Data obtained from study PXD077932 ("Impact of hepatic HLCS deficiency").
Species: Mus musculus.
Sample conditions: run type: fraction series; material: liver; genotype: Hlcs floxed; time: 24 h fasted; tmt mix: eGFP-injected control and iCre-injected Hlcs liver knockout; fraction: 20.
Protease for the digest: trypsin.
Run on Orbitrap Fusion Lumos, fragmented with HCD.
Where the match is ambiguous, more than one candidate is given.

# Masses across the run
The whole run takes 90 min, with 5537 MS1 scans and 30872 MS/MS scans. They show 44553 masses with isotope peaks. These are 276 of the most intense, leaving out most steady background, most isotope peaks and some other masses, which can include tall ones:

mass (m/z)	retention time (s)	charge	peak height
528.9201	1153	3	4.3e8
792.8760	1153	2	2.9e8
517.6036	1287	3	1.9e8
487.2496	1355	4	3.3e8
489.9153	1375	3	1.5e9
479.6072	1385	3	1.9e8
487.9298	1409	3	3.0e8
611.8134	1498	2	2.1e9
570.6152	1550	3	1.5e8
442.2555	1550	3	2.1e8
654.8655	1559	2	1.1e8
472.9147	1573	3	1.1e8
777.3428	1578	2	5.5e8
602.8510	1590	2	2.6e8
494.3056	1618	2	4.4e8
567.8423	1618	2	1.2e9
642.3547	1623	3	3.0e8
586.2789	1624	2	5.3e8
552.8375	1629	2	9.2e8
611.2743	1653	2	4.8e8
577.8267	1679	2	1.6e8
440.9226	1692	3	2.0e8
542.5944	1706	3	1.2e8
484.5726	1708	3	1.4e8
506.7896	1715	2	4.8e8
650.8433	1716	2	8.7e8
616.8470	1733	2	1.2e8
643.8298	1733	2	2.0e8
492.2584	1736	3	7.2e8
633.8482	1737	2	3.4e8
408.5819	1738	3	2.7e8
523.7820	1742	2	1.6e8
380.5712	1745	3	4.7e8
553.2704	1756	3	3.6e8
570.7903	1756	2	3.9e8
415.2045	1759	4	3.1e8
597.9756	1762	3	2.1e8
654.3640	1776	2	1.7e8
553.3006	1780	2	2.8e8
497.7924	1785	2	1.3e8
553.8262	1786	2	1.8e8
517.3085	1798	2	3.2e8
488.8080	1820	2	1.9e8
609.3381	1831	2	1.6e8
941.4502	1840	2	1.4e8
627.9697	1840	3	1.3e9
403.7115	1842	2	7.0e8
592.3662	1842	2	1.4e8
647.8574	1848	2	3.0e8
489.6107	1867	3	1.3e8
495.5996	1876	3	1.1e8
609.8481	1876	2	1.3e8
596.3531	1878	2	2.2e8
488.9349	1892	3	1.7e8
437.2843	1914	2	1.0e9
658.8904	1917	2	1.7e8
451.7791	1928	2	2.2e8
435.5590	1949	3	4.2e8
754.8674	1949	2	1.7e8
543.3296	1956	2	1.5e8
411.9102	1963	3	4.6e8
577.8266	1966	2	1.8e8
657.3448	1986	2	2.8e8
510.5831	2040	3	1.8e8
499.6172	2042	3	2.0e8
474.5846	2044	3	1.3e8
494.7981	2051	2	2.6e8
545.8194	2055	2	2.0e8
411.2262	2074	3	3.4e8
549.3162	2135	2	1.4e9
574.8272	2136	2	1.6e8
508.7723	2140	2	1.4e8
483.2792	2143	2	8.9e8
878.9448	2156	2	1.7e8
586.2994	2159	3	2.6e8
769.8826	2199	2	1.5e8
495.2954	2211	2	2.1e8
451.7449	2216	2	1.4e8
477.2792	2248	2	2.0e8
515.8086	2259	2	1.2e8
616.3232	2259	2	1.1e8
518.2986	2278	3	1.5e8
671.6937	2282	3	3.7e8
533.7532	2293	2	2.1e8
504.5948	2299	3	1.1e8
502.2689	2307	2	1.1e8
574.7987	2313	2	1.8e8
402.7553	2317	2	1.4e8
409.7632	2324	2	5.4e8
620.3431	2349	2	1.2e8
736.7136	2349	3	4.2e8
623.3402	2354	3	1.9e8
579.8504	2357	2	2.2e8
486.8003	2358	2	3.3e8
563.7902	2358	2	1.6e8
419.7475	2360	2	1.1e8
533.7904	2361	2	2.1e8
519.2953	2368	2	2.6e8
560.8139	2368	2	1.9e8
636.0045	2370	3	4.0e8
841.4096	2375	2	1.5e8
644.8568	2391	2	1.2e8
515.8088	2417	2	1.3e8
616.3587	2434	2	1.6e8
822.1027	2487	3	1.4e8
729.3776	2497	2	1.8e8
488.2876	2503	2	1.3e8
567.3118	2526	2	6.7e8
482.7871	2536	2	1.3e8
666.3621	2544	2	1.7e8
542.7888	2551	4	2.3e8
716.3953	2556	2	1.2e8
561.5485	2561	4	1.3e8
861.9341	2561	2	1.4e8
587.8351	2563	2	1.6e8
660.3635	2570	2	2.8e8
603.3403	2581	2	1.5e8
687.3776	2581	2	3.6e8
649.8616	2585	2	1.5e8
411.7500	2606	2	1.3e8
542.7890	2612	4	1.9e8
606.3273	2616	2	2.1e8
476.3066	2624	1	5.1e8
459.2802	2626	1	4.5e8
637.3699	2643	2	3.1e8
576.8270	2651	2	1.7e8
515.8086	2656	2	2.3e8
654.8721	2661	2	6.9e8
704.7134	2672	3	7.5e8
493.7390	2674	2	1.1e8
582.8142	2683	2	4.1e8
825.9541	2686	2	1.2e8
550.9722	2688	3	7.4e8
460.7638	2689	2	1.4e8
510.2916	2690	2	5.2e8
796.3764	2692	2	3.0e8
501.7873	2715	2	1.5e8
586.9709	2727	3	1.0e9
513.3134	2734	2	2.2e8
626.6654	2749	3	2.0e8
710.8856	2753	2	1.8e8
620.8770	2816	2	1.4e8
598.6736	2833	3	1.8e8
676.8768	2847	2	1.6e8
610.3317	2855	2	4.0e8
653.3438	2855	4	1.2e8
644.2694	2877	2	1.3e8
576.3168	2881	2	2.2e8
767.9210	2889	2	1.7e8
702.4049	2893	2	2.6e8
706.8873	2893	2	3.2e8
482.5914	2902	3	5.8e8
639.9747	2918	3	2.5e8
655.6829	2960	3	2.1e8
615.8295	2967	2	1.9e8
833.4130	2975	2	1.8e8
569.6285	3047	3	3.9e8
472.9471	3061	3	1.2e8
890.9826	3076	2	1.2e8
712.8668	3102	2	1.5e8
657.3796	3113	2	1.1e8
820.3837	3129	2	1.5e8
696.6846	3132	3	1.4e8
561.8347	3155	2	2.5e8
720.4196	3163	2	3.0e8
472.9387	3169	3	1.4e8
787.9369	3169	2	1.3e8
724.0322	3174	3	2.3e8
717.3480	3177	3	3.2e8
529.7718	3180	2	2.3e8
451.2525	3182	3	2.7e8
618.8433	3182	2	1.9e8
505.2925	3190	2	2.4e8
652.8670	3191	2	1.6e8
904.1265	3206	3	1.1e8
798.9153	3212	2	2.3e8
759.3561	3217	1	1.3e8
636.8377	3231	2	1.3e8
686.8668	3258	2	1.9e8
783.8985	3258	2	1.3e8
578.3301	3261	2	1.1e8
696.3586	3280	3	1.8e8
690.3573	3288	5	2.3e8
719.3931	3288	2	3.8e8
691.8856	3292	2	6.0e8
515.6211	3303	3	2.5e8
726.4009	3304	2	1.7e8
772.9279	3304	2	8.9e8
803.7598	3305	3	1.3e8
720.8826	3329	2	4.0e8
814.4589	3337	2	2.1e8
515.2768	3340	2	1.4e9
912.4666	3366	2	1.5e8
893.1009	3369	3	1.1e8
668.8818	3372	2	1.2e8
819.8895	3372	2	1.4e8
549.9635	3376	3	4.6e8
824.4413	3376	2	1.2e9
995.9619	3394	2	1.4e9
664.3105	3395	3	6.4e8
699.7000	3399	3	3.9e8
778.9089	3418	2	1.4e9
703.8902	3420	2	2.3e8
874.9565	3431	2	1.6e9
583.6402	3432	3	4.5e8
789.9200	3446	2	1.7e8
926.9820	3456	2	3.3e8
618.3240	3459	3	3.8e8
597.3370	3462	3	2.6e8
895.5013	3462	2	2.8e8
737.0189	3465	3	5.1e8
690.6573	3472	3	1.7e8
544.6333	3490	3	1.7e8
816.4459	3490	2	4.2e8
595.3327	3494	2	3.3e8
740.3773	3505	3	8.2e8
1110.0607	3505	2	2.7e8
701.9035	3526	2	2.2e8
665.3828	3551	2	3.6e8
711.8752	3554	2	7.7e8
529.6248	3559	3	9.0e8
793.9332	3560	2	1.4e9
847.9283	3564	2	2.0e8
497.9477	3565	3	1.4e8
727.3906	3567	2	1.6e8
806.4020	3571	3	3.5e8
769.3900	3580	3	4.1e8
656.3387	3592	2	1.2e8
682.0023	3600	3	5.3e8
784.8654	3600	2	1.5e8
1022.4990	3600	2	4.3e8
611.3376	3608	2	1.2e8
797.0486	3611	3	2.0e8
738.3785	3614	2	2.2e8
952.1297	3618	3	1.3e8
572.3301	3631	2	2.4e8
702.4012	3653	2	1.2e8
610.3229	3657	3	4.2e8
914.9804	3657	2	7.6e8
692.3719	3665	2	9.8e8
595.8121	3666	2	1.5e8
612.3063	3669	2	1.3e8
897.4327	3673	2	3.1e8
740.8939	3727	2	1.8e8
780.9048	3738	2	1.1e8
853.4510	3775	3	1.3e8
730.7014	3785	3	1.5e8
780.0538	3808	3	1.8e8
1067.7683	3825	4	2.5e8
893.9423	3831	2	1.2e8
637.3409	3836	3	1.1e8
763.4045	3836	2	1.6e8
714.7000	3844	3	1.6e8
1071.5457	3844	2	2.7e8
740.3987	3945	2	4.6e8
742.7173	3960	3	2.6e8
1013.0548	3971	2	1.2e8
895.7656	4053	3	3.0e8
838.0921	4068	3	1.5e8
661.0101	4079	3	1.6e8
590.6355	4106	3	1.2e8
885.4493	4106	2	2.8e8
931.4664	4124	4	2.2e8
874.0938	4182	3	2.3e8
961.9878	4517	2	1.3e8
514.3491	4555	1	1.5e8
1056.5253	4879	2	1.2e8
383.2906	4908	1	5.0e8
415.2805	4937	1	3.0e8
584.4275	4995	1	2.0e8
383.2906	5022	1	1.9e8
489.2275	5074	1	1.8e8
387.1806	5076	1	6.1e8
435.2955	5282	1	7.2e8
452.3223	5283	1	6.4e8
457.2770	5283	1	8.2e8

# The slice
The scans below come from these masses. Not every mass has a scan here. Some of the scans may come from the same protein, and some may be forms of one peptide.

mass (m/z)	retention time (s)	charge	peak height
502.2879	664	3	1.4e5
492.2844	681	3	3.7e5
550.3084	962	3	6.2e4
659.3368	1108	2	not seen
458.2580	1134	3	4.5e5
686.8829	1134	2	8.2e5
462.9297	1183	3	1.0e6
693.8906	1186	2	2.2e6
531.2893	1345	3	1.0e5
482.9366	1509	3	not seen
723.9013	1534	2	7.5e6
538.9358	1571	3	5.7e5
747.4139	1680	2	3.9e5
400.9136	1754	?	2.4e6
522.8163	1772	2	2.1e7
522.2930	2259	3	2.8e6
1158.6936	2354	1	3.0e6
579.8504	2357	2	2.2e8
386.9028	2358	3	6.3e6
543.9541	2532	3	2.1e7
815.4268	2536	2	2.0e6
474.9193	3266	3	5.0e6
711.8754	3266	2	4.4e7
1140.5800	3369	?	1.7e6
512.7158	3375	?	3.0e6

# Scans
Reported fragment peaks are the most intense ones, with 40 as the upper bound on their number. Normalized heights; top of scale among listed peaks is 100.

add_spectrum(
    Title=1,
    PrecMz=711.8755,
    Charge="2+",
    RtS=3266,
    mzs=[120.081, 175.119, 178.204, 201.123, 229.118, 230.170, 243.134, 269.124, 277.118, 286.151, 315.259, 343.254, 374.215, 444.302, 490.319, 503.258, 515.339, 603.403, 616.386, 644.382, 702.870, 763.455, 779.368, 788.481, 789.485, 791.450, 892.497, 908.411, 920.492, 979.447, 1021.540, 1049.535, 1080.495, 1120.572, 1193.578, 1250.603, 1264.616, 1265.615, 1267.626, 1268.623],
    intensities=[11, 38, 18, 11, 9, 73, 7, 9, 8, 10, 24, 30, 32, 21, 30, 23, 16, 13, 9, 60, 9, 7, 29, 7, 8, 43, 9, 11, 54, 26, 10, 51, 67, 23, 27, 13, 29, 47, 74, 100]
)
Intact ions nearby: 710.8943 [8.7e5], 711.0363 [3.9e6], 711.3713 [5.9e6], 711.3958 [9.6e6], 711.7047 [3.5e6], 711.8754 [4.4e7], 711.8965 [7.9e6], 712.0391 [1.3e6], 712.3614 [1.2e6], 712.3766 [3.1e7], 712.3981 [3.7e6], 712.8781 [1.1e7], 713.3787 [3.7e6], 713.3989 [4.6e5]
Assigned peaks:
175.119: y1 +R
374.215: y3 +AQ
503.258: y4 +E
779.368: y6 +FE
908.411: y7 +E
979.447: y8 +A
1080.495: y9 +T
343.254: b1 +(tmt)-L
444.302: b2 +T
515.339: b3 +A
644.382: b4 +E
791.450: b5 +F
920.492: b6 +E
1049.535: b7 +E
1120.572: b8 +A
286.151: y2-NH3
315.259: a1
616.386: a4
763.455: a5
892.497: a6
1021.540: a7
702.870: prec-H2O++
277.118: EF internal
120.081: immonium F
230.170: tag ion
Matches:
1. (tmt)-LTAEFEEAQR: 0.99
Source protein: Ribosome-binding protein 1 (Rrbp1, Q99PL5)

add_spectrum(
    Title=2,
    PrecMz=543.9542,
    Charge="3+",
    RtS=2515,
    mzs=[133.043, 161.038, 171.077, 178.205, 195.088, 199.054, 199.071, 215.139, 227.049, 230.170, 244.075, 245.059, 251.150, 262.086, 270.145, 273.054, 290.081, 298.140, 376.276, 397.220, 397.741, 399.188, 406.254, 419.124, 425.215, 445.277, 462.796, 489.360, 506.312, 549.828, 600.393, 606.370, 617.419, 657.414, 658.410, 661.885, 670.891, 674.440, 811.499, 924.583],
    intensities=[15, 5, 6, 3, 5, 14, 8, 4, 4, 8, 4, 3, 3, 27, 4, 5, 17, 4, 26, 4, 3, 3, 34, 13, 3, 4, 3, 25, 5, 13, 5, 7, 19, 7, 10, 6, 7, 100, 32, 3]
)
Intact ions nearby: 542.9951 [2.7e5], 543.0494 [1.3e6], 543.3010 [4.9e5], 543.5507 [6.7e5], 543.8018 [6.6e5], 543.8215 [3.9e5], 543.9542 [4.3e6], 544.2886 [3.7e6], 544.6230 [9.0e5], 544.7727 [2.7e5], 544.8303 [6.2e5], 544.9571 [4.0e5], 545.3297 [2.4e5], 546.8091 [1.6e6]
Assigned peaks:
376.276: y1 +K(tmt)
489.360: y2 +L
617.419: y3 +Q
674.440: y4 +G
811.499: y5 +H
406.254: y5++
924.583: y6 +L
462.796: y6++
506.312: y7++ +S
549.828: y8++ +S
606.370: y9++ +L
670.891: y10++ +E
290.081: b2 +C(cam)E
419.124: b3 +E
600.393: y3-NH3
657.414: y4-NH3
397.741: y5-NH3++
661.885: y10-H2O++
133.043: a1
262.086: a2
195.088: HG internal
251.150: LH internal
425.215: SSLH internal
230.170: tag ion
Matches:
1. C(cam)EELSSLHGQLK(tmt): 0.99
Source protein: Ribosome-binding protein 1 (Rrbp1, Q99PL5)

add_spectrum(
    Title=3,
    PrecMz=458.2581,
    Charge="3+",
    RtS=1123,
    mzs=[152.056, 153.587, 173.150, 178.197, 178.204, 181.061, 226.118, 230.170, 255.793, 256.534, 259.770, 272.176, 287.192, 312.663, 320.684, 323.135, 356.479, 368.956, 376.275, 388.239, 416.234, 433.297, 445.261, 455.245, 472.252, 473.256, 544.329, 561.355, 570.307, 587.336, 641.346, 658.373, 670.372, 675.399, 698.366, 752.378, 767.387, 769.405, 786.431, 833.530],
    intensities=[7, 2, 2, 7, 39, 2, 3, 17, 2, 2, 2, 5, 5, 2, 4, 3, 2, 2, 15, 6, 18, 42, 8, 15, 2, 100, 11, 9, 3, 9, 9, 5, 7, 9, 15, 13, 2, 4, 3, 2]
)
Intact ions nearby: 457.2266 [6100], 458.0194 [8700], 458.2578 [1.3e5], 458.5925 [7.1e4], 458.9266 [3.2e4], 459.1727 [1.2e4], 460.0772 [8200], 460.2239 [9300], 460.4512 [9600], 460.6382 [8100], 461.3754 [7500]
Assigned peaks:
376.275: y1 +K(tmt)
433.297: y2 +G
561.355: y3 +Q
675.399: y4 +N
287.192: b1 +(tmt)-G
416.234: b2 +E
473.256: b3 +G
570.307: b4 +P
698.366: b5 +Q
544.329: y3-NH3
658.373: y4-NH3
786.431: y5-NH3
455.245: b3-H2O
388.239: a2
445.261: a3
670.372: a5
226.118: PQ internal
230.170: tag ion
Matches:
1. (tmt)-GEGPQNQGK(tmt): 0.99
Source protein: Ribosome-binding protein 1 (Rrbp1, Q99PL5)

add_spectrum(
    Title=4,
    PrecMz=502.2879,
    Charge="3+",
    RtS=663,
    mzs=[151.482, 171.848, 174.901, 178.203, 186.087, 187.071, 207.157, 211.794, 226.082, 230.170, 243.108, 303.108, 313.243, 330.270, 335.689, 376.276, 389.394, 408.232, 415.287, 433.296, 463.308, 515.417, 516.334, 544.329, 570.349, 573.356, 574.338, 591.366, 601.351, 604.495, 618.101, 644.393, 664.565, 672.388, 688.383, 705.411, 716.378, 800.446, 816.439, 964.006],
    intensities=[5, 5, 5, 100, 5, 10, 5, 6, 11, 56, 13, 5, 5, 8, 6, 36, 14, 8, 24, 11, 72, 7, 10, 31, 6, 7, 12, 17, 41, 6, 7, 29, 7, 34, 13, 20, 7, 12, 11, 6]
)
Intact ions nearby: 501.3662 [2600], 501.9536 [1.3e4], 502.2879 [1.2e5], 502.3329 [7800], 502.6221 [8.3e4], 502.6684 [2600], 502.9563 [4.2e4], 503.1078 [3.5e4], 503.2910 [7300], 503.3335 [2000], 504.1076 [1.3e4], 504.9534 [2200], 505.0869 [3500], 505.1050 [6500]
Assigned peaks:
376.276: y1 +K(tmt)
463.308: y2 +S
591.366: y3 +Q
705.411: y4 +N
415.287: b2 +K(tmt)G
544.329: b3 +E
601.351: b4 +G
672.388: b5 +A
800.446: b6 +Q
573.356: y3-H2O
574.338: y3-NH3
688.383: y4-NH3
816.439: y5-NH3
408.232: y5-H2O++
330.270: a1
516.334: a3
644.393: a5
187.071: GE internal
243.108: QN internal
230.170: tag ion
Matches:
1. K(tmt)GEGAQNQSK(tmt): 0.95
Source protein: Ribosome-binding protein 1 (Rrbp1, Q99PL5)

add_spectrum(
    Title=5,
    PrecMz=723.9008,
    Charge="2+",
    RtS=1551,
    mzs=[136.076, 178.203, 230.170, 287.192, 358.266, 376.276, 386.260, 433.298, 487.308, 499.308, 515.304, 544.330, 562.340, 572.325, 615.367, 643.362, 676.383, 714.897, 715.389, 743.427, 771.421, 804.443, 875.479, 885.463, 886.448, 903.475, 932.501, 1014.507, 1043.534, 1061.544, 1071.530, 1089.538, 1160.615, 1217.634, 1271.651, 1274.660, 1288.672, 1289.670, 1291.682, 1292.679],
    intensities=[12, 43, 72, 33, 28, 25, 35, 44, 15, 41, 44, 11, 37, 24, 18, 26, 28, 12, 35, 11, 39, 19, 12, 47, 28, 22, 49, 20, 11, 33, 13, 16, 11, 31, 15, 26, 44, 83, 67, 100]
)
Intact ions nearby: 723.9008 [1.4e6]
Assigned peaks:
376.276: y1 +K(tmt)
433.298: y2 +G
562.340: y3 +Q(deam)
676.383: y4 +N
804.443: y5 +Q
875.479: y6 +A
932.501: y7 +G
1061.544: y8 +E
1160.615: y9 +V
287.192: b1 +(tmt)-G
386.260: b2 +V
515.304: b3 +E
572.325: b4 +G
643.362: b5 +A
771.421: b6 +Q
885.463: b7 +N
1014.507: b8 +Q(deam)
1071.530: b9 +G
544.330: y3-H2O
1043.534: y8-H2O
358.266: a2
487.308: a3
615.367: a5
743.427: a6
714.897: prec-H2O++
715.389: prec-NH3++
230.170: tag ion
Matches:
1. (tmt)-GVEGAQNQ(deam)GK(tmt): 0.90
2. (tmt)-GVEGAQN(deam)QGK(tmt): 0.10
Positional isomers that this scan does not fully resolve.
Source protein: Ribosome-binding protein 1 (Rrbp1, Q99PL5)

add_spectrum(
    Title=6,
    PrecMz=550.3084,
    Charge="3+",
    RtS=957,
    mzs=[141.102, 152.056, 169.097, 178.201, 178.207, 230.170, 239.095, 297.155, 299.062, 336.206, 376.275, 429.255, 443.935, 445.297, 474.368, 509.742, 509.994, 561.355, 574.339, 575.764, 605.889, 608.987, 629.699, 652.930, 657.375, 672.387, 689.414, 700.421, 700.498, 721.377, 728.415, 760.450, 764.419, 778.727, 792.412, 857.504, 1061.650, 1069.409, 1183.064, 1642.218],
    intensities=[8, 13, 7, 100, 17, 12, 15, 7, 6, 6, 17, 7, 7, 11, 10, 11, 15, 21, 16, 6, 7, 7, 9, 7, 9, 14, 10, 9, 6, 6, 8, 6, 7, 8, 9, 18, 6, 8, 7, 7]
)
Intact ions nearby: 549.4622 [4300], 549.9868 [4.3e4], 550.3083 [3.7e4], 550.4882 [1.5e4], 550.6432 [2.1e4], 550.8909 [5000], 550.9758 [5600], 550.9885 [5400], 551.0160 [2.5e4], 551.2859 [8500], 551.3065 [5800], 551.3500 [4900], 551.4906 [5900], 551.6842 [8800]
Assigned peaks:
376.275: y1 +K(tmt)
561.355: y3 +GQ
689.414: y4 +Q
760.450: y5 +A
857.504: y6 +P
429.255: y6++
445.297: b2 +K(tmt)S
574.339: b3 +E
721.377: b4 +M(ox)
792.412: b5 +A
672.387: y4-NH3
657.375: b4-CH4SO
728.415: b5-CH4SO
764.419: a5
297.155: PAQ internal
230.170: tag ion
Matches:
1. K(tmt)SEM(ox)APAQGQK(tmt): 0.90
2. (tmt)-KSEM(ox)APAQGQK(tmt): 0.10
Positional isomers that this scan does not fully resolve.
Source protein: Ribosome-binding protein 1 (Rrbp1, Q99PL5)

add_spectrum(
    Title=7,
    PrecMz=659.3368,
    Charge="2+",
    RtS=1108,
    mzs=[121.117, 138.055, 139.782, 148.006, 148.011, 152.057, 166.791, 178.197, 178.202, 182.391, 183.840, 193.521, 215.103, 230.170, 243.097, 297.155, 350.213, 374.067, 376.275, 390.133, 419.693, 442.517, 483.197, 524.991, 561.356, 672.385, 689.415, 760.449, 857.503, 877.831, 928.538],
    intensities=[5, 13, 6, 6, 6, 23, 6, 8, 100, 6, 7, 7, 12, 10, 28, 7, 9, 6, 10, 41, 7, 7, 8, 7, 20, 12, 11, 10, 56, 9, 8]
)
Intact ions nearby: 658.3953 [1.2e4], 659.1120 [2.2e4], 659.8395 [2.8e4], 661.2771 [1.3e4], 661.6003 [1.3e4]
Compared with scan 6, this peptide measures about 331.24 Da lighter. Shared peaks include scan 6's y1, y3, y4, y5 and y6. Moved by the same mass: scan 6's b4 to 390.133 (b3 here).
Assigned peaks:
376.275: y1 +K(tmt)
561.356: y3 +GQ
689.415: y4 +Q
760.449: y5 +A
857.503: y6 +P
928.538: y7 +A
390.133: b3 +(ac)-SEM
672.385: y4-NH3
297.155: PAQ internal
230.170: tag ion
Matches:
1. (ac)-SEMAPAQGQK(tmt): 0.99
Source protein: Ribosome-binding protein 1 (Rrbp1, Q99PL5)

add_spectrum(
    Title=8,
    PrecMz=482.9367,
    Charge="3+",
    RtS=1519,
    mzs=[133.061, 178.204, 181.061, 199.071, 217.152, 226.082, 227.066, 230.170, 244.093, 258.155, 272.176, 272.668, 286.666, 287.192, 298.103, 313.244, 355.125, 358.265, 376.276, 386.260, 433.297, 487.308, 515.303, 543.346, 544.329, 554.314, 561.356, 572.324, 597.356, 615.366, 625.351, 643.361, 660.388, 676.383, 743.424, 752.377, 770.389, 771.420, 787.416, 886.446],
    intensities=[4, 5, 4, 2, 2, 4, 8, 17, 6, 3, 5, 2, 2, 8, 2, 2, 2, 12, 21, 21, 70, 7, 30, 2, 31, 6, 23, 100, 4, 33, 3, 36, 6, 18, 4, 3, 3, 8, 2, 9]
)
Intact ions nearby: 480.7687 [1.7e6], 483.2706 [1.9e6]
The same neutral mass as scan 5, in a different charge state. A modification may sit on another residue here, which would move the fragments between the two sites. Shared peaks include that scan's b2, b3, b4, b5, b6, y1, y2 and y4.
Assigned peaks:
376.276: y1 +K(tmt)
433.297: y2 +G
217.152: y2++
561.356: y3 +Q
676.383: y4 +N(deam)
287.192: b1 +(tmt)-G
386.260: b2 +V
515.303: b3 +E
572.324: b4 +G
643.361: b5 +A
771.420: b6 +Q
886.446: b7 +N(deam)
543.346: y3-H2O
544.329: y3-NH3
272.668: y3-NH3++
787.416: y5-NH3
554.314: b4-H2O
625.351: b5-H2O
358.265: a2
487.308: a3
615.366: a5
743.424: a6
244.093: QN(deam) internal
230.170: tag ion
Matches:
1. (tmt)-GVEGAQN(deam)QGK(tmt): 0.99
Source protein: Ribosome-binding protein 1 (Rrbp1, Q99PL5)

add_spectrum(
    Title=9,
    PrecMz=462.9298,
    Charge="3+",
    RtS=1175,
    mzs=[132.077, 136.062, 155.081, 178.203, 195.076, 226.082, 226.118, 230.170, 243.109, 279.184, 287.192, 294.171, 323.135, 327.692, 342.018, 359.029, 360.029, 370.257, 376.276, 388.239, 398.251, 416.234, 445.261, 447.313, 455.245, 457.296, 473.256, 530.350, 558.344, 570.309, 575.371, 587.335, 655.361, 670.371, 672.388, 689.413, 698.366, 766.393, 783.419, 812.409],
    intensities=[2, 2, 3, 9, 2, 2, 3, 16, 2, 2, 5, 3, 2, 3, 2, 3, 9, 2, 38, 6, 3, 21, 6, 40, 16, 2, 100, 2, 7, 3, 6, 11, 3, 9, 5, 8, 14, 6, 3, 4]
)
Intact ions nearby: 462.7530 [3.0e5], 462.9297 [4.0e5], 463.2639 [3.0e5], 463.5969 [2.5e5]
Assigned peaks:
376.276: y1 +K(tmt)
447.313: y2 +A
575.371: y3 +Q
689.413: y4 +N
287.192: b1 +(tmt)-G
416.234: b2 +E
473.256: b3 +G
570.309: b4 +P
698.366: b5 +Q
812.409: b6 +N
558.344: y3-NH3
672.388: y4-NH3
455.245: b3-H2O
388.239: a2
445.261: a3
670.371: a5
155.081: GP internal
226.118: PQ internal
243.109: QN internal
230.170: tag ion
Matches:
1. (tmt)-GEGPQNQAK(tmt): 0.99
Source protein: Ribosome-binding protein 1 (Rrbp1, Q99PL5)

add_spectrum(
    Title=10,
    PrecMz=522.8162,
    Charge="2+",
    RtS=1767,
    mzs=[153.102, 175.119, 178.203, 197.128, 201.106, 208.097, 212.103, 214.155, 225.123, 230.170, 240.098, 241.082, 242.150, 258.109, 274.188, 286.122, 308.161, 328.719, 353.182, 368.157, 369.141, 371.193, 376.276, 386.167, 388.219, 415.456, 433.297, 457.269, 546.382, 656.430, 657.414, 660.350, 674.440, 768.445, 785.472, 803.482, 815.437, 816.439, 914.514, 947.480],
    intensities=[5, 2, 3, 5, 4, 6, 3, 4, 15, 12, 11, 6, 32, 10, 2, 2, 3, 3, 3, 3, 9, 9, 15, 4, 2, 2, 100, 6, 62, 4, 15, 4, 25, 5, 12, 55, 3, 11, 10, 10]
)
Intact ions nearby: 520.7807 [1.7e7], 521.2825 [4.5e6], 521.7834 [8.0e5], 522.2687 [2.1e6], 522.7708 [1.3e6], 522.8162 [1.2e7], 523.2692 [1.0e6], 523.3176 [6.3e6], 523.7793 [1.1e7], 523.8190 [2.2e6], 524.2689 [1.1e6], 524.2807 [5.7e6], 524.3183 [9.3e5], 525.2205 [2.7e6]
Assigned peaks:
376.276: y1 +K(tmt)
433.297: y2 +G
546.382: y3 +L
674.440: y4 +Q
803.482: y5 +E
242.150: b2 +LQ
371.193: b3 +E
656.430: y4-H2O
657.414: y4-NH3
785.472: y5-H2O
914.514: y6-NH3
457.269: y6-H2O++
225.123: b2-NH3
353.182: b3-H2O
214.155: a2
240.098: QE-H2O internal
258.109: QE internal
368.157: QEQ-H2O internal
386.167: QEQ internal
230.170: tag ion
Matches:
1. LQEQLGK(tmt): 0.99
Source protein: Ribosome-binding protein 1 (Rrbp1, Q99PL5)

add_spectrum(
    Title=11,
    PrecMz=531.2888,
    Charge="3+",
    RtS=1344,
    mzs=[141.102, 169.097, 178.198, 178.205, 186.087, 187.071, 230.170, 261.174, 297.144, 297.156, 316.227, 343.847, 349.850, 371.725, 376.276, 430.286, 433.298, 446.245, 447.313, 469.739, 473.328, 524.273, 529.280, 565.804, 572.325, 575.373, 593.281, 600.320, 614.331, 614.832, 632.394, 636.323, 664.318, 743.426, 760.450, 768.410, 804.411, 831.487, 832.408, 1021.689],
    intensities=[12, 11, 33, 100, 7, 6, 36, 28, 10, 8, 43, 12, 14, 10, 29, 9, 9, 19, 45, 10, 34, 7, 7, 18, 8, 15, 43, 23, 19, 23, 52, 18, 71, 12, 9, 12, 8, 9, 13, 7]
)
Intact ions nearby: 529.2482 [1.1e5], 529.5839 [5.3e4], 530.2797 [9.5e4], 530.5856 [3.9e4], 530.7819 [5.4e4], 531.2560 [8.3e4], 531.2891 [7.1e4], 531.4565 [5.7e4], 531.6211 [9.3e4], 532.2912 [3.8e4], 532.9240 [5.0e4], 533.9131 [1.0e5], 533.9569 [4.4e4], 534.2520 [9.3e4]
Assigned peaks:
447.313: y2 +K(tmt)A
575.373: y3 +Q
632.394: y4 +G
760.450: y5 +Q
831.487: y6 +A
446.245: b2 +(tmt)-SE
593.281: b3 +M(ox)
664.318: b4 +A
832.408: b6 +PA
430.286: y2-NH3
743.426: y5-NH3
529.280: b3-CH4SO
600.320: b4-CH4SO
768.410: b6-CH4SO
636.323: a4
804.411: a6
297.156: PAQ internal
230.170: tag ion
Matches:
1. (tmt)-SEM(ox)APAQGQK(tmt)A: 0.99
Source protein: Ribosome-binding protein 1 (Rrbp1, Q99PL5)

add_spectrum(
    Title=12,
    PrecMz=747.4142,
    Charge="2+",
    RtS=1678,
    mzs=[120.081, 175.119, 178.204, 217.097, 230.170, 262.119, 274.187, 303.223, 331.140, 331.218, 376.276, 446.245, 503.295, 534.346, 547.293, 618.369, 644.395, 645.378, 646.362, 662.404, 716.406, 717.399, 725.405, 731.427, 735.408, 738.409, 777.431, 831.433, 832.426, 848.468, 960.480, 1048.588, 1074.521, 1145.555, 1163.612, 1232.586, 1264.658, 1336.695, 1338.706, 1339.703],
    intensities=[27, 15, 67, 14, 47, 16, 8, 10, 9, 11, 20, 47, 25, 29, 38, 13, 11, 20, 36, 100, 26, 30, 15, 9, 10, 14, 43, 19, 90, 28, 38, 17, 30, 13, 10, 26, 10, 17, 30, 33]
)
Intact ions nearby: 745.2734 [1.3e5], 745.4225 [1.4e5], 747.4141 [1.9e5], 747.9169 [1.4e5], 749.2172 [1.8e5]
Assigned peaks:
376.276: y1 +K(tmt)
534.346: y3 +GT
662.404: y4 +Q
777.431: y5 +N(deam)
848.468: y6 +A
1048.588: y8 +TV
1163.612: y9 +D
331.218: b1 +(tmt)-T
446.245: b2 +D
547.293: b3 +T
646.362: b4 +V
717.399: b5 +A
832.426: b6 +N(deam)
960.480: b7 +Q
644.395: y4-H2O
645.378: y4-NH3
303.223: a1
618.369: a4
738.409: prec-H2O++
230.170: tag ion
Matches:
1. (tmt)-TDTVAN(deam)QGTK(tmt): 0.99
Source protein: Ribosome-binding protein 1 (Rrbp1, Q99PL5)

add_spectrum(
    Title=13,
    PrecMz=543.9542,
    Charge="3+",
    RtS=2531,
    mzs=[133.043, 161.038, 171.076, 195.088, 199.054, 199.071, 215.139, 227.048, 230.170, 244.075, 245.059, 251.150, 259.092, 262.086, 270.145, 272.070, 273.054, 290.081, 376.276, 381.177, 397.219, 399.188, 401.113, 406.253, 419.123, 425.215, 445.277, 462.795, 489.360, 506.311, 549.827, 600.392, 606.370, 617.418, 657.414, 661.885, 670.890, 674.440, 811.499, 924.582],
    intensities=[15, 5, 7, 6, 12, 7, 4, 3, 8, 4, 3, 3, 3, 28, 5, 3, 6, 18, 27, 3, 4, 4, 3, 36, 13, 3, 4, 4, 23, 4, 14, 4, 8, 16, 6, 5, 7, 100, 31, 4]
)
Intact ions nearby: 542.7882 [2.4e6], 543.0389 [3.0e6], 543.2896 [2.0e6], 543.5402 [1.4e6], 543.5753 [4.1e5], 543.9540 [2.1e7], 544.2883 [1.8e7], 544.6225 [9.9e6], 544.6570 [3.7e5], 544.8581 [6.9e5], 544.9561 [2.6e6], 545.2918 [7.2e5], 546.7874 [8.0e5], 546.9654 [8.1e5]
The same precursor as scan 2 and at about the same time. Recurring here: scan 2's y5, y5++, y6, y6++, y7++, y8++, y9++ and y10++.
Assigned peaks:
376.276: y1 +K(tmt)
489.360: y2 +L
617.418: y3 +Q
674.440: y4 +G
811.499: y5 +H
406.253: y5++
924.582: y6 +L
462.795: y6++
506.311: y7++ +S
549.827: y8++ +S
606.370: y9++ +L
670.890: y10++ +E
290.081: b2 +C(cam)E
419.123: b3 +E
600.392: y3-NH3
657.414: y4-NH3
661.885: y10-H2O++
272.070: b2-H2O
401.113: b3-H2O
133.043: a1
262.086: a2
195.088: HG internal
251.150: LH internal
259.092: EE internal
425.215: SSLH internal
230.170: tag ion
Matches:
1. C(cam)EELSSLHGQLK(tmt): 0.99
Source protein: Ribosome-binding protein 1 (Rrbp1, Q99PL5)

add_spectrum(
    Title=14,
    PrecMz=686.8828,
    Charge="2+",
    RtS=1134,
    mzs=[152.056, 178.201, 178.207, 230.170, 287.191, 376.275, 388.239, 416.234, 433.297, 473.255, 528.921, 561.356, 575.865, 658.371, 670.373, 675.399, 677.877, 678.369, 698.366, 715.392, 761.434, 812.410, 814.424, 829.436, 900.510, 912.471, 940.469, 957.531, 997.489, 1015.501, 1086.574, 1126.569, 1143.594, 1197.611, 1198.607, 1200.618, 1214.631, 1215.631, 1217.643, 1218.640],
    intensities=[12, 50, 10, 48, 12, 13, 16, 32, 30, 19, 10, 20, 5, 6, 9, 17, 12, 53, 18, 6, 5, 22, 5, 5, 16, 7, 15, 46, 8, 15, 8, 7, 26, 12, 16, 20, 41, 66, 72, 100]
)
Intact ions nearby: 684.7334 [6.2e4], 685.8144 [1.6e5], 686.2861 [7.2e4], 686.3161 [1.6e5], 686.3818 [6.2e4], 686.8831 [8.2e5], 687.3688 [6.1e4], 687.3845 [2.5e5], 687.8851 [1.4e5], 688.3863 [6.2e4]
Same neutral mass as scan 3, in a different charge state and at about the same time. Shared peaks include that scan's b1, b2, b3, b5, y1, y2, y3 and y4.
Assigned peaks:
376.275: y1 +K(tmt)
433.297: y2 +G
561.356: y3 +Q
675.399: y4 +N
900.510: y6 +PQ
957.531: y7 +G
1086.574: y8 +E
287.191: b1 +(tmt)-G
416.234: b2 +E
473.255: b3 +G
698.366: b5 +PQ
812.410: b6 +N
940.469: b7 +Q
997.489: b8 +G
658.371: y4-NH3
388.239: a2
670.373: a5
912.471: a7
677.877: prec-H2O++
678.369: prec-NH3++
230.170: tag ion
Matches:
1. (tmt)-GEGPQNQGK(tmt): 0.99
Source protein: Ribosome-binding protein 1 (Rrbp1, Q99PL5)

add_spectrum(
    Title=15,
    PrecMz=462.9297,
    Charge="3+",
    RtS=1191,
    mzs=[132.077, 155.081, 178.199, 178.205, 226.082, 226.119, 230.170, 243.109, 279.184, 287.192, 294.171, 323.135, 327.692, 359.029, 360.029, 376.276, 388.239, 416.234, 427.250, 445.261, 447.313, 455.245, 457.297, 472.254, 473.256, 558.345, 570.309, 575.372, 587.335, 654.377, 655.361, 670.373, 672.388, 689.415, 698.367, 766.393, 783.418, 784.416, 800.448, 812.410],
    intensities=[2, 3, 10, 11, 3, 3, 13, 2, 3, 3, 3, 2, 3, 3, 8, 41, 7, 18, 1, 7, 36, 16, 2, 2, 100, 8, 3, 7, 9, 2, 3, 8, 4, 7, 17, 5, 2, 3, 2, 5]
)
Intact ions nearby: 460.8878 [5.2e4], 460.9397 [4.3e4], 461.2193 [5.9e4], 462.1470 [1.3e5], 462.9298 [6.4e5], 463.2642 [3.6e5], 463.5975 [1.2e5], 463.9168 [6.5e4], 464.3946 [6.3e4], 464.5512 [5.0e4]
Same precursor as scan 9 and at about the same time. Shared peaks include that scan's b3, b4, b5, b6, y1, y2, y3 and y4.
Assigned peaks:
376.276: y1 +K(tmt)
447.313: y2 +A
575.372: y3 +Q
689.415: y4 +N
287.192: b1 +(tmt)-G
416.234: b2 +E
473.256: b3 +G
570.309: b4 +P
698.367: b5 +Q
812.410: b6 +N
558.345: y3-NH3
672.388: y4-NH3
800.448: y5-NH3
455.245: b3-H2O
388.239: a2
445.261: a3
670.373: a5
784.416: a6
155.081: GP internal
226.119: PQ internal
243.109: QN internal
230.170: tag ion
Matches:
1. (tmt)-GEGPQNQAK(tmt): 0.99
Source protein: Ribosome-binding protein 1 (Rrbp1, Q99PL5)

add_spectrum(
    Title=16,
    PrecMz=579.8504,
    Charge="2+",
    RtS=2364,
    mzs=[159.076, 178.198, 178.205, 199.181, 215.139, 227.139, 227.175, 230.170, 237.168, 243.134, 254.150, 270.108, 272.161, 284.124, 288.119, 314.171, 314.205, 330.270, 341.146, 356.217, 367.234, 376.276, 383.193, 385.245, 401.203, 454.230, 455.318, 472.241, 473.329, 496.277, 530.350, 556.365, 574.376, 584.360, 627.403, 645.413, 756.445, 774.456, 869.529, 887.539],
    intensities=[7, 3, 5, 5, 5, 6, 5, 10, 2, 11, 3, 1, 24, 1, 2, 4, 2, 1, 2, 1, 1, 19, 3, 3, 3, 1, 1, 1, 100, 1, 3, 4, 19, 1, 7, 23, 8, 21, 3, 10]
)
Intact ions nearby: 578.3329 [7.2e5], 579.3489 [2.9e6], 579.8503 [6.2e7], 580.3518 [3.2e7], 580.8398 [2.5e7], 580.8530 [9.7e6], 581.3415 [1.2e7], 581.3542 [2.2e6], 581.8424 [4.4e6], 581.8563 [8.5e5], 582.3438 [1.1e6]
Assigned peaks:
376.276: y1 +K(tmt)
473.329: y2 +P
574.376: y3 +T
645.413: y4 +A
774.456: y5 +E
887.539: y6 +L
159.076: b2 +SA
272.161: b3 +I
385.245: b4 +L
455.318: y2-H2O
556.365: y3-H2O
627.403: y4-H2O
314.205: y4-H2O++
756.445: y5-H2O
869.529: y6-H2O
254.150: b3-H2O
367.234: b4-H2O
496.277: b5-H2O
199.181: IL-CO internal
215.139: LE-CO internal
227.175: IL internal
243.134: LE internal
314.171: LEA internal
356.217: ILE internal
230.170: tag ion
Matches:
1. SAILEATPK(tmt): 0.99
Source protein: Ribosome-binding protein 1 (Rrbp1, Q99PL5)

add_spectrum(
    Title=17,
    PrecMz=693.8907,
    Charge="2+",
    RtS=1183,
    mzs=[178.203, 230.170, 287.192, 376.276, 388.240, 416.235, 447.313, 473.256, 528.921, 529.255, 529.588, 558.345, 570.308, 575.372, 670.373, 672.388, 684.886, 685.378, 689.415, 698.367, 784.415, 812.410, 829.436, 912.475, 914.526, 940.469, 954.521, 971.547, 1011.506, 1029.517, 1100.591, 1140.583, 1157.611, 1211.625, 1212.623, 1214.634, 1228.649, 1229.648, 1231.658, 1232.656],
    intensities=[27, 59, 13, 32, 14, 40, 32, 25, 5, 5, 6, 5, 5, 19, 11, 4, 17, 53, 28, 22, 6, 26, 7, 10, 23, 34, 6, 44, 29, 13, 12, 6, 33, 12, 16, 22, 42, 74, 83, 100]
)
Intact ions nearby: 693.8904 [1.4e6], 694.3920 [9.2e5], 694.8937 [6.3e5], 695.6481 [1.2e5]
The same neutral mass as scan 15, in a different charge state and at about the same time. The peaks in common include that scan's b3, b4, b5, b6, y1, y2, y3 and y4.
Assigned peaks:
376.276: y1 +K(tmt)
447.313: y2 +A
575.372: y3 +Q
689.415: y4 +N
914.526: y6 +PQ
971.547: y7 +G
1100.591: y8 +E
287.192: b1 +(tmt)-G
416.235: b2 +E
473.256: b3 +G
570.308: b4 +P
698.367: b5 +Q
812.410: b6 +N
940.469: b7 +Q
1011.506: b8 +A
558.345: y3-NH3
672.388: y4-NH3
954.521: y7-NH3
388.240: a2
670.373: a5
784.415: a6
912.475: a7
684.886: prec-H2O++
685.378: prec-NH3++
230.170: tag ion
Matches:
1. (tmt)-GEGPQNQAK(tmt): 0.99
Source protein: Ribosome-binding protein 1 (Rrbp1, Q99PL5)

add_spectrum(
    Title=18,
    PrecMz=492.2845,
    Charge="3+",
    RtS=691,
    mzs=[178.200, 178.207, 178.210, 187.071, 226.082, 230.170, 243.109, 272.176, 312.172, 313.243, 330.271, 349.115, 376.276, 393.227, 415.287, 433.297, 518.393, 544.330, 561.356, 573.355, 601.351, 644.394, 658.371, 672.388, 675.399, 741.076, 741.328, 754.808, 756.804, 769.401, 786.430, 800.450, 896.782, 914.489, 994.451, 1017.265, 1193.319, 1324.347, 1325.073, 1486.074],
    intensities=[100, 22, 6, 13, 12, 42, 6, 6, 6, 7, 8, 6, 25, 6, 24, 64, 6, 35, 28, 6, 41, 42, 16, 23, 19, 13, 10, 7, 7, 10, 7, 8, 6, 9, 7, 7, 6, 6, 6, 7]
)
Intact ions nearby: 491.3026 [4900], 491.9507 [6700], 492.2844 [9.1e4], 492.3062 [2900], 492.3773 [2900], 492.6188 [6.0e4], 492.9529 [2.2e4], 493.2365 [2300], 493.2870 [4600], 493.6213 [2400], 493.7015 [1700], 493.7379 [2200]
Assigned peaks:
376.276: y1 +K(tmt)
433.297: y2 +G
561.356: y3 +Q
675.399: y4 +N
415.287: b2 +K(tmt)G
544.330: b3 +E
601.351: b4 +G
672.388: b5 +A
800.450: b6 +Q
914.489: b7 +N
658.371: y4-NH3
786.430: y5-NH3
330.271: a1
573.355: a4
644.394: a5
187.071: GE internal
243.109: QN internal
230.170: tag ion
Matches:
1. K(tmt)GEGAQNQGK(tmt): 0.98
Source protein: Ribosome-binding protein 1 (Rrbp1, Q99PL5)

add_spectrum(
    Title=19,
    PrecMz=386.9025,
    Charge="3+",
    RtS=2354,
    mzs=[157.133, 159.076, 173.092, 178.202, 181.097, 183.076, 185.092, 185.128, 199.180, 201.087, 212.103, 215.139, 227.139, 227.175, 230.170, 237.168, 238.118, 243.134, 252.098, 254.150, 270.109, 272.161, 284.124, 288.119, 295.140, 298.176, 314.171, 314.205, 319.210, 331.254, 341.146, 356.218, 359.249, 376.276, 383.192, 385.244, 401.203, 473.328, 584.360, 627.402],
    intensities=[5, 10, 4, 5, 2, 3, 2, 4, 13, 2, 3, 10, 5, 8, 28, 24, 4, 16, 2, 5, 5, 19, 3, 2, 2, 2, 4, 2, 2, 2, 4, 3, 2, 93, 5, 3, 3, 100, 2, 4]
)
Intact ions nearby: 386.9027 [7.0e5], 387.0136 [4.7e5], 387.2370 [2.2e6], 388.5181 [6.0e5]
Same neutral mass as scan 16, in a different charge state and at about the same time. Shared peaks include that scan's b2, b3, b4, y1 and y2.
Assigned peaks:
376.276: y1 +K(tmt)
473.328: y2 +P
237.168: y2++
159.076: b2 +SA
272.161: b3 +I
385.244: b4 +L
359.249: y1-NH3
627.402: y4-H2O
314.205: y4-H2O++
254.150: b3-H2O
157.133: AI-CO internal
173.092: AT internal
183.076: EA-H2O internal
185.128: AI internal
199.180: IL-CO internal
201.087: EA internal
215.139: LE-CO internal
227.175: IL internal
243.134: LE internal
314.171: LEA internal
356.218: ILE internal
230.170: tag ion
Matches:
1. SAILEATPK(tmt): 0.98
Source protein: Ribosome-binding protein 1 (Rrbp1, Q99PL5)

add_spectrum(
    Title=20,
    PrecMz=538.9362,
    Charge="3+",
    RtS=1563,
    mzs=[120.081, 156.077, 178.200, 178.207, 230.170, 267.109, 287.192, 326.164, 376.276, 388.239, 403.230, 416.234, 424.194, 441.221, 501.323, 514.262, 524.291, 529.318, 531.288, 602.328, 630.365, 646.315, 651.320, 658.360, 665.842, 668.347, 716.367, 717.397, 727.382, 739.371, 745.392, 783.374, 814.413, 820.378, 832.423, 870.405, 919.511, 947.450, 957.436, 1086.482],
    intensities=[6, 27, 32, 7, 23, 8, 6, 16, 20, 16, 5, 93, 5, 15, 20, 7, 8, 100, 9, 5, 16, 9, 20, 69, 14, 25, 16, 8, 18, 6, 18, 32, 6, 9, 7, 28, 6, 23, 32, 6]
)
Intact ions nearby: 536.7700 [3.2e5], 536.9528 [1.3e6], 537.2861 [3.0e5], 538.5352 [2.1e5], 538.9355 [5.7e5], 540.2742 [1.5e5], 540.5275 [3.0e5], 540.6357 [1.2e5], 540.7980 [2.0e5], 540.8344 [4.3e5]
Assigned peaks:
156.077: y1 +H
441.221: y3 +RE
668.347: y5 +QV
783.374: y6 +D
870.405: y7 +S
957.436: y8 +S
1086.482: y9 +E
287.192: b1 +(tmt)-G
416.234: b2 +E
529.318: b3 +L
658.360: b4 +E
745.392: b5 +S
832.423: b6 +S
947.450: b7 +D
665.842: b10++ +QVR
267.109: y2-H2O
424.194: y3-NH3
651.320: y5-NH3
326.164: y5-NH3++
727.382: b5-H2O
814.413: b6-H2O
388.239: a2
501.323: a3
630.365: a4
717.397: a5
230.170: tag ion
Matches:
1. (tmt)-GELESSDQVREH: 0.99
Source protein: Ribosome-binding protein 1 (Rrbp1, Q99PL5)

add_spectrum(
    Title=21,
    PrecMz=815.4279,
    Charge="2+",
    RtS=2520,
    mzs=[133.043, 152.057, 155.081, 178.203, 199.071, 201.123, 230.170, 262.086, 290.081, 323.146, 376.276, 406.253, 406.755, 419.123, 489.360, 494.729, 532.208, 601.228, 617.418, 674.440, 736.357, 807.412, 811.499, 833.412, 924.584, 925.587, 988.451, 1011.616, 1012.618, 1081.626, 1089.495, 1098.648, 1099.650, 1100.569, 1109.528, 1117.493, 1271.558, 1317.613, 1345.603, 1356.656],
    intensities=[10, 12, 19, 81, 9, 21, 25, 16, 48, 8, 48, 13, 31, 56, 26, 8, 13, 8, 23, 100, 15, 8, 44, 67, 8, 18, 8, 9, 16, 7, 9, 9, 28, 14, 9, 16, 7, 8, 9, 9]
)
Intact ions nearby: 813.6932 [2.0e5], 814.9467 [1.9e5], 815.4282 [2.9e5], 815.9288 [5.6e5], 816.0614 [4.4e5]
Same neutral mass as scan 2, in a different charge state and at about the same time. Recurring here: that scan's b2, b3, y1, y2, y3, y4, y5 and y6.
Assigned peaks:
376.276: y1 +K(tmt)
489.360: y2 +L
617.418: y3 +Q
674.440: y4 +G
811.499: y5 +H
924.584: y6 +L
1011.616: y7 +S
1098.648: y8 +S
290.081: b2 +C(cam)E
419.123: b3 +E
532.208: b4 +L
1081.626: y8-NH3
601.228: b5-H2O
133.043: a1
262.086: a2
201.123: LS internal
323.146: HGQ internal
230.170: tag ion
Matches:
1. C(cam)EELSSLHGQLK(tmt): 0.99
Source protein: Ribosome-binding protein 1 (Rrbp1, Q99PL5)

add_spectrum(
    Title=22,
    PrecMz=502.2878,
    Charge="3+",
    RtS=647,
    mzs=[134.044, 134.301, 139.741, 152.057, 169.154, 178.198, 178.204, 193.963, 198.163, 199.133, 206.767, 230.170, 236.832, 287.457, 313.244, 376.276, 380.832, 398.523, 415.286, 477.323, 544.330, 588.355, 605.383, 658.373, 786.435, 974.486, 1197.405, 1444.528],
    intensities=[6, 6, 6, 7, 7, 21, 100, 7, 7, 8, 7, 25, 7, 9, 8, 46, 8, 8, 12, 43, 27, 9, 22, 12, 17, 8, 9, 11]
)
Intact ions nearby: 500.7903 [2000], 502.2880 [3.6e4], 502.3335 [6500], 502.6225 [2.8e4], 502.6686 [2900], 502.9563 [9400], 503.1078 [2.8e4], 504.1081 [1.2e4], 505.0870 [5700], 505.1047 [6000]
Assigned peaks:
376.276: y1 +K(tmt)
477.323: y2 +T
605.383: y3 +Q
415.286: b2 +K(tmt)G
544.330: b3 +E
658.373: b5 +GG
786.435: b6 +Q
588.355: y3-NH3
230.170: tag ion
Matches:
1. K(tmt)GEGGQNQTK(tmt): 0.95
Source protein: Ribosome-binding protein 1 (Rrbp1, Q99PL5)

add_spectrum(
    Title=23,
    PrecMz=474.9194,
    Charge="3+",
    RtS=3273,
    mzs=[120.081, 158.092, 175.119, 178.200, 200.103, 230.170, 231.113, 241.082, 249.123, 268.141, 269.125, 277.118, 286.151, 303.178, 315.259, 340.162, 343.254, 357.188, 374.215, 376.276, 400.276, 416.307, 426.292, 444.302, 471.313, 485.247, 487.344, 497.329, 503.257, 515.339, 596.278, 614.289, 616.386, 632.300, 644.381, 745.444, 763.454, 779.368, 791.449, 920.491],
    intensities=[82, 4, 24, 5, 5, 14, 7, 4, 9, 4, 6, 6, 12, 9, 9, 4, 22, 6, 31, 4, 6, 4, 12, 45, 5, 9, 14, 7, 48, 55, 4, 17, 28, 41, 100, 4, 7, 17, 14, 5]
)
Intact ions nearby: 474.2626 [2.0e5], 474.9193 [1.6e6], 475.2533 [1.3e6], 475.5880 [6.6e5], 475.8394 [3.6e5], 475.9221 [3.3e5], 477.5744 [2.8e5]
The same neutral mass as scan 1, in a different charge state and at about the same time. Recurring here: scan 1's b3, b4, b5, b6, y1, y3, y4 and y6.
Assigned peaks:
175.119: y1 +R
303.178: y2 +Q
374.215: y3 +A
503.257: y4 +E
632.300: y5 +E
779.368: y6 +F
343.254: b1 +(tmt)-L
444.302: b2 +T
515.339: b3 +A
644.381: b4 +E
791.449: b5 +F
920.491: b6 +E
158.092: y1-NH3
286.151: y2-NH3
357.188: y3-NH3
485.247: y4-H2O
614.289: y5-H2O
426.292: b2-H2O
497.329: b3-H2O
315.259: a1
416.307: a2
487.344: a3
616.386: a4
763.454: a5
200.103: AQ internal
249.123: EF-CO internal
277.118: EF internal
120.081: immonium F
230.170: tag ion
Matches:
1. (tmt)-LTAEFEEAQR: 0.99
Source protein: Ribosome-binding protein 1 (Rrbp1, Q99PL5)

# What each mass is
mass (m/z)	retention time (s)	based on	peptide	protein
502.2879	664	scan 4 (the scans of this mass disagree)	K(tmt)GEGAQNQSK(tmt)	Rrbp1
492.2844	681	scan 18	K(tmt)GEGAQNQGK(tmt)	Rrbp1
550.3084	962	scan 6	K(tmt)SEM(ox)APAQGQK(tmt) (site uncertain)	Rrbp1
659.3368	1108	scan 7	(ac)-SEMAPAQGQK(tmt)	Rrbp1
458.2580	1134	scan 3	(tmt)-GEGPQNQGK(tmt)	Rrbp1
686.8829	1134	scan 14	(tmt)-GEGPQNQGK(tmt)	Rrbp1
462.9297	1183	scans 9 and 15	(tmt)-GEGPQNQAK(tmt)	Rrbp1
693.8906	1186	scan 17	(tmt)-GEGPQNQAK(tmt)	Rrbp1
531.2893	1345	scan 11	(tmt)-SEM(ox)APAQGQK(tmt)A	Rrbp1
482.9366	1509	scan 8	(tmt)-GVEGAQN(deam)QGK(tmt)	Rrbp1
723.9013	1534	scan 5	(tmt)-GVEGAQNQ(deam)GK(tmt) (site uncertain)	Rrbp1
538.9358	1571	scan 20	(tmt)-GELESSDQVREH	Rrbp1
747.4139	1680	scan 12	(tmt)-TDTVAN(deam)QGTK(tmt)	Rrbp1
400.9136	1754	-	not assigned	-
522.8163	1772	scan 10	LQEQLGK(tmt)	Rrbp1
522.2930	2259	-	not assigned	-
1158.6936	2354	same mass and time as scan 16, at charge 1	SAILEATPK(tmt)	Rrbp1
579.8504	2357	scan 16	SAILEATPK(tmt)	Rrbp1
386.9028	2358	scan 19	SAILEATPK(tmt)	Rrbp1
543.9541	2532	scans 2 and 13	C(cam)EELSSLHGQLK(tmt)	Rrbp1
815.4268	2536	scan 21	C(cam)EELSSLHGQLK(tmt)	Rrbp1
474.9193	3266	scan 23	(tmt)-LTAEFEEAQR	Rrbp1
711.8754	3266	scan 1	(tmt)-LTAEFEEAQR	Rrbp1
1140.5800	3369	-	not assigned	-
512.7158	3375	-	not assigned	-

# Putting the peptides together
- Scans 1, 2, 3, 4, 5, 6, 7, 8, 9, 10, 11, 12, 13, 14, 15, 16, 17, 18, 19, 20, 21, 22 and 23: 15 peptides of Ribosome-binding protein 1 (Rrbp1, Q99PL5). These scans cover residues 167-175, 210-219, 320-329, 381-390, 401-410, 412-420, 663-671, 743-752, 802-813, 1136-1147, 1385-1396, 1506-1515 and 1586-1592 of its 1605 residues.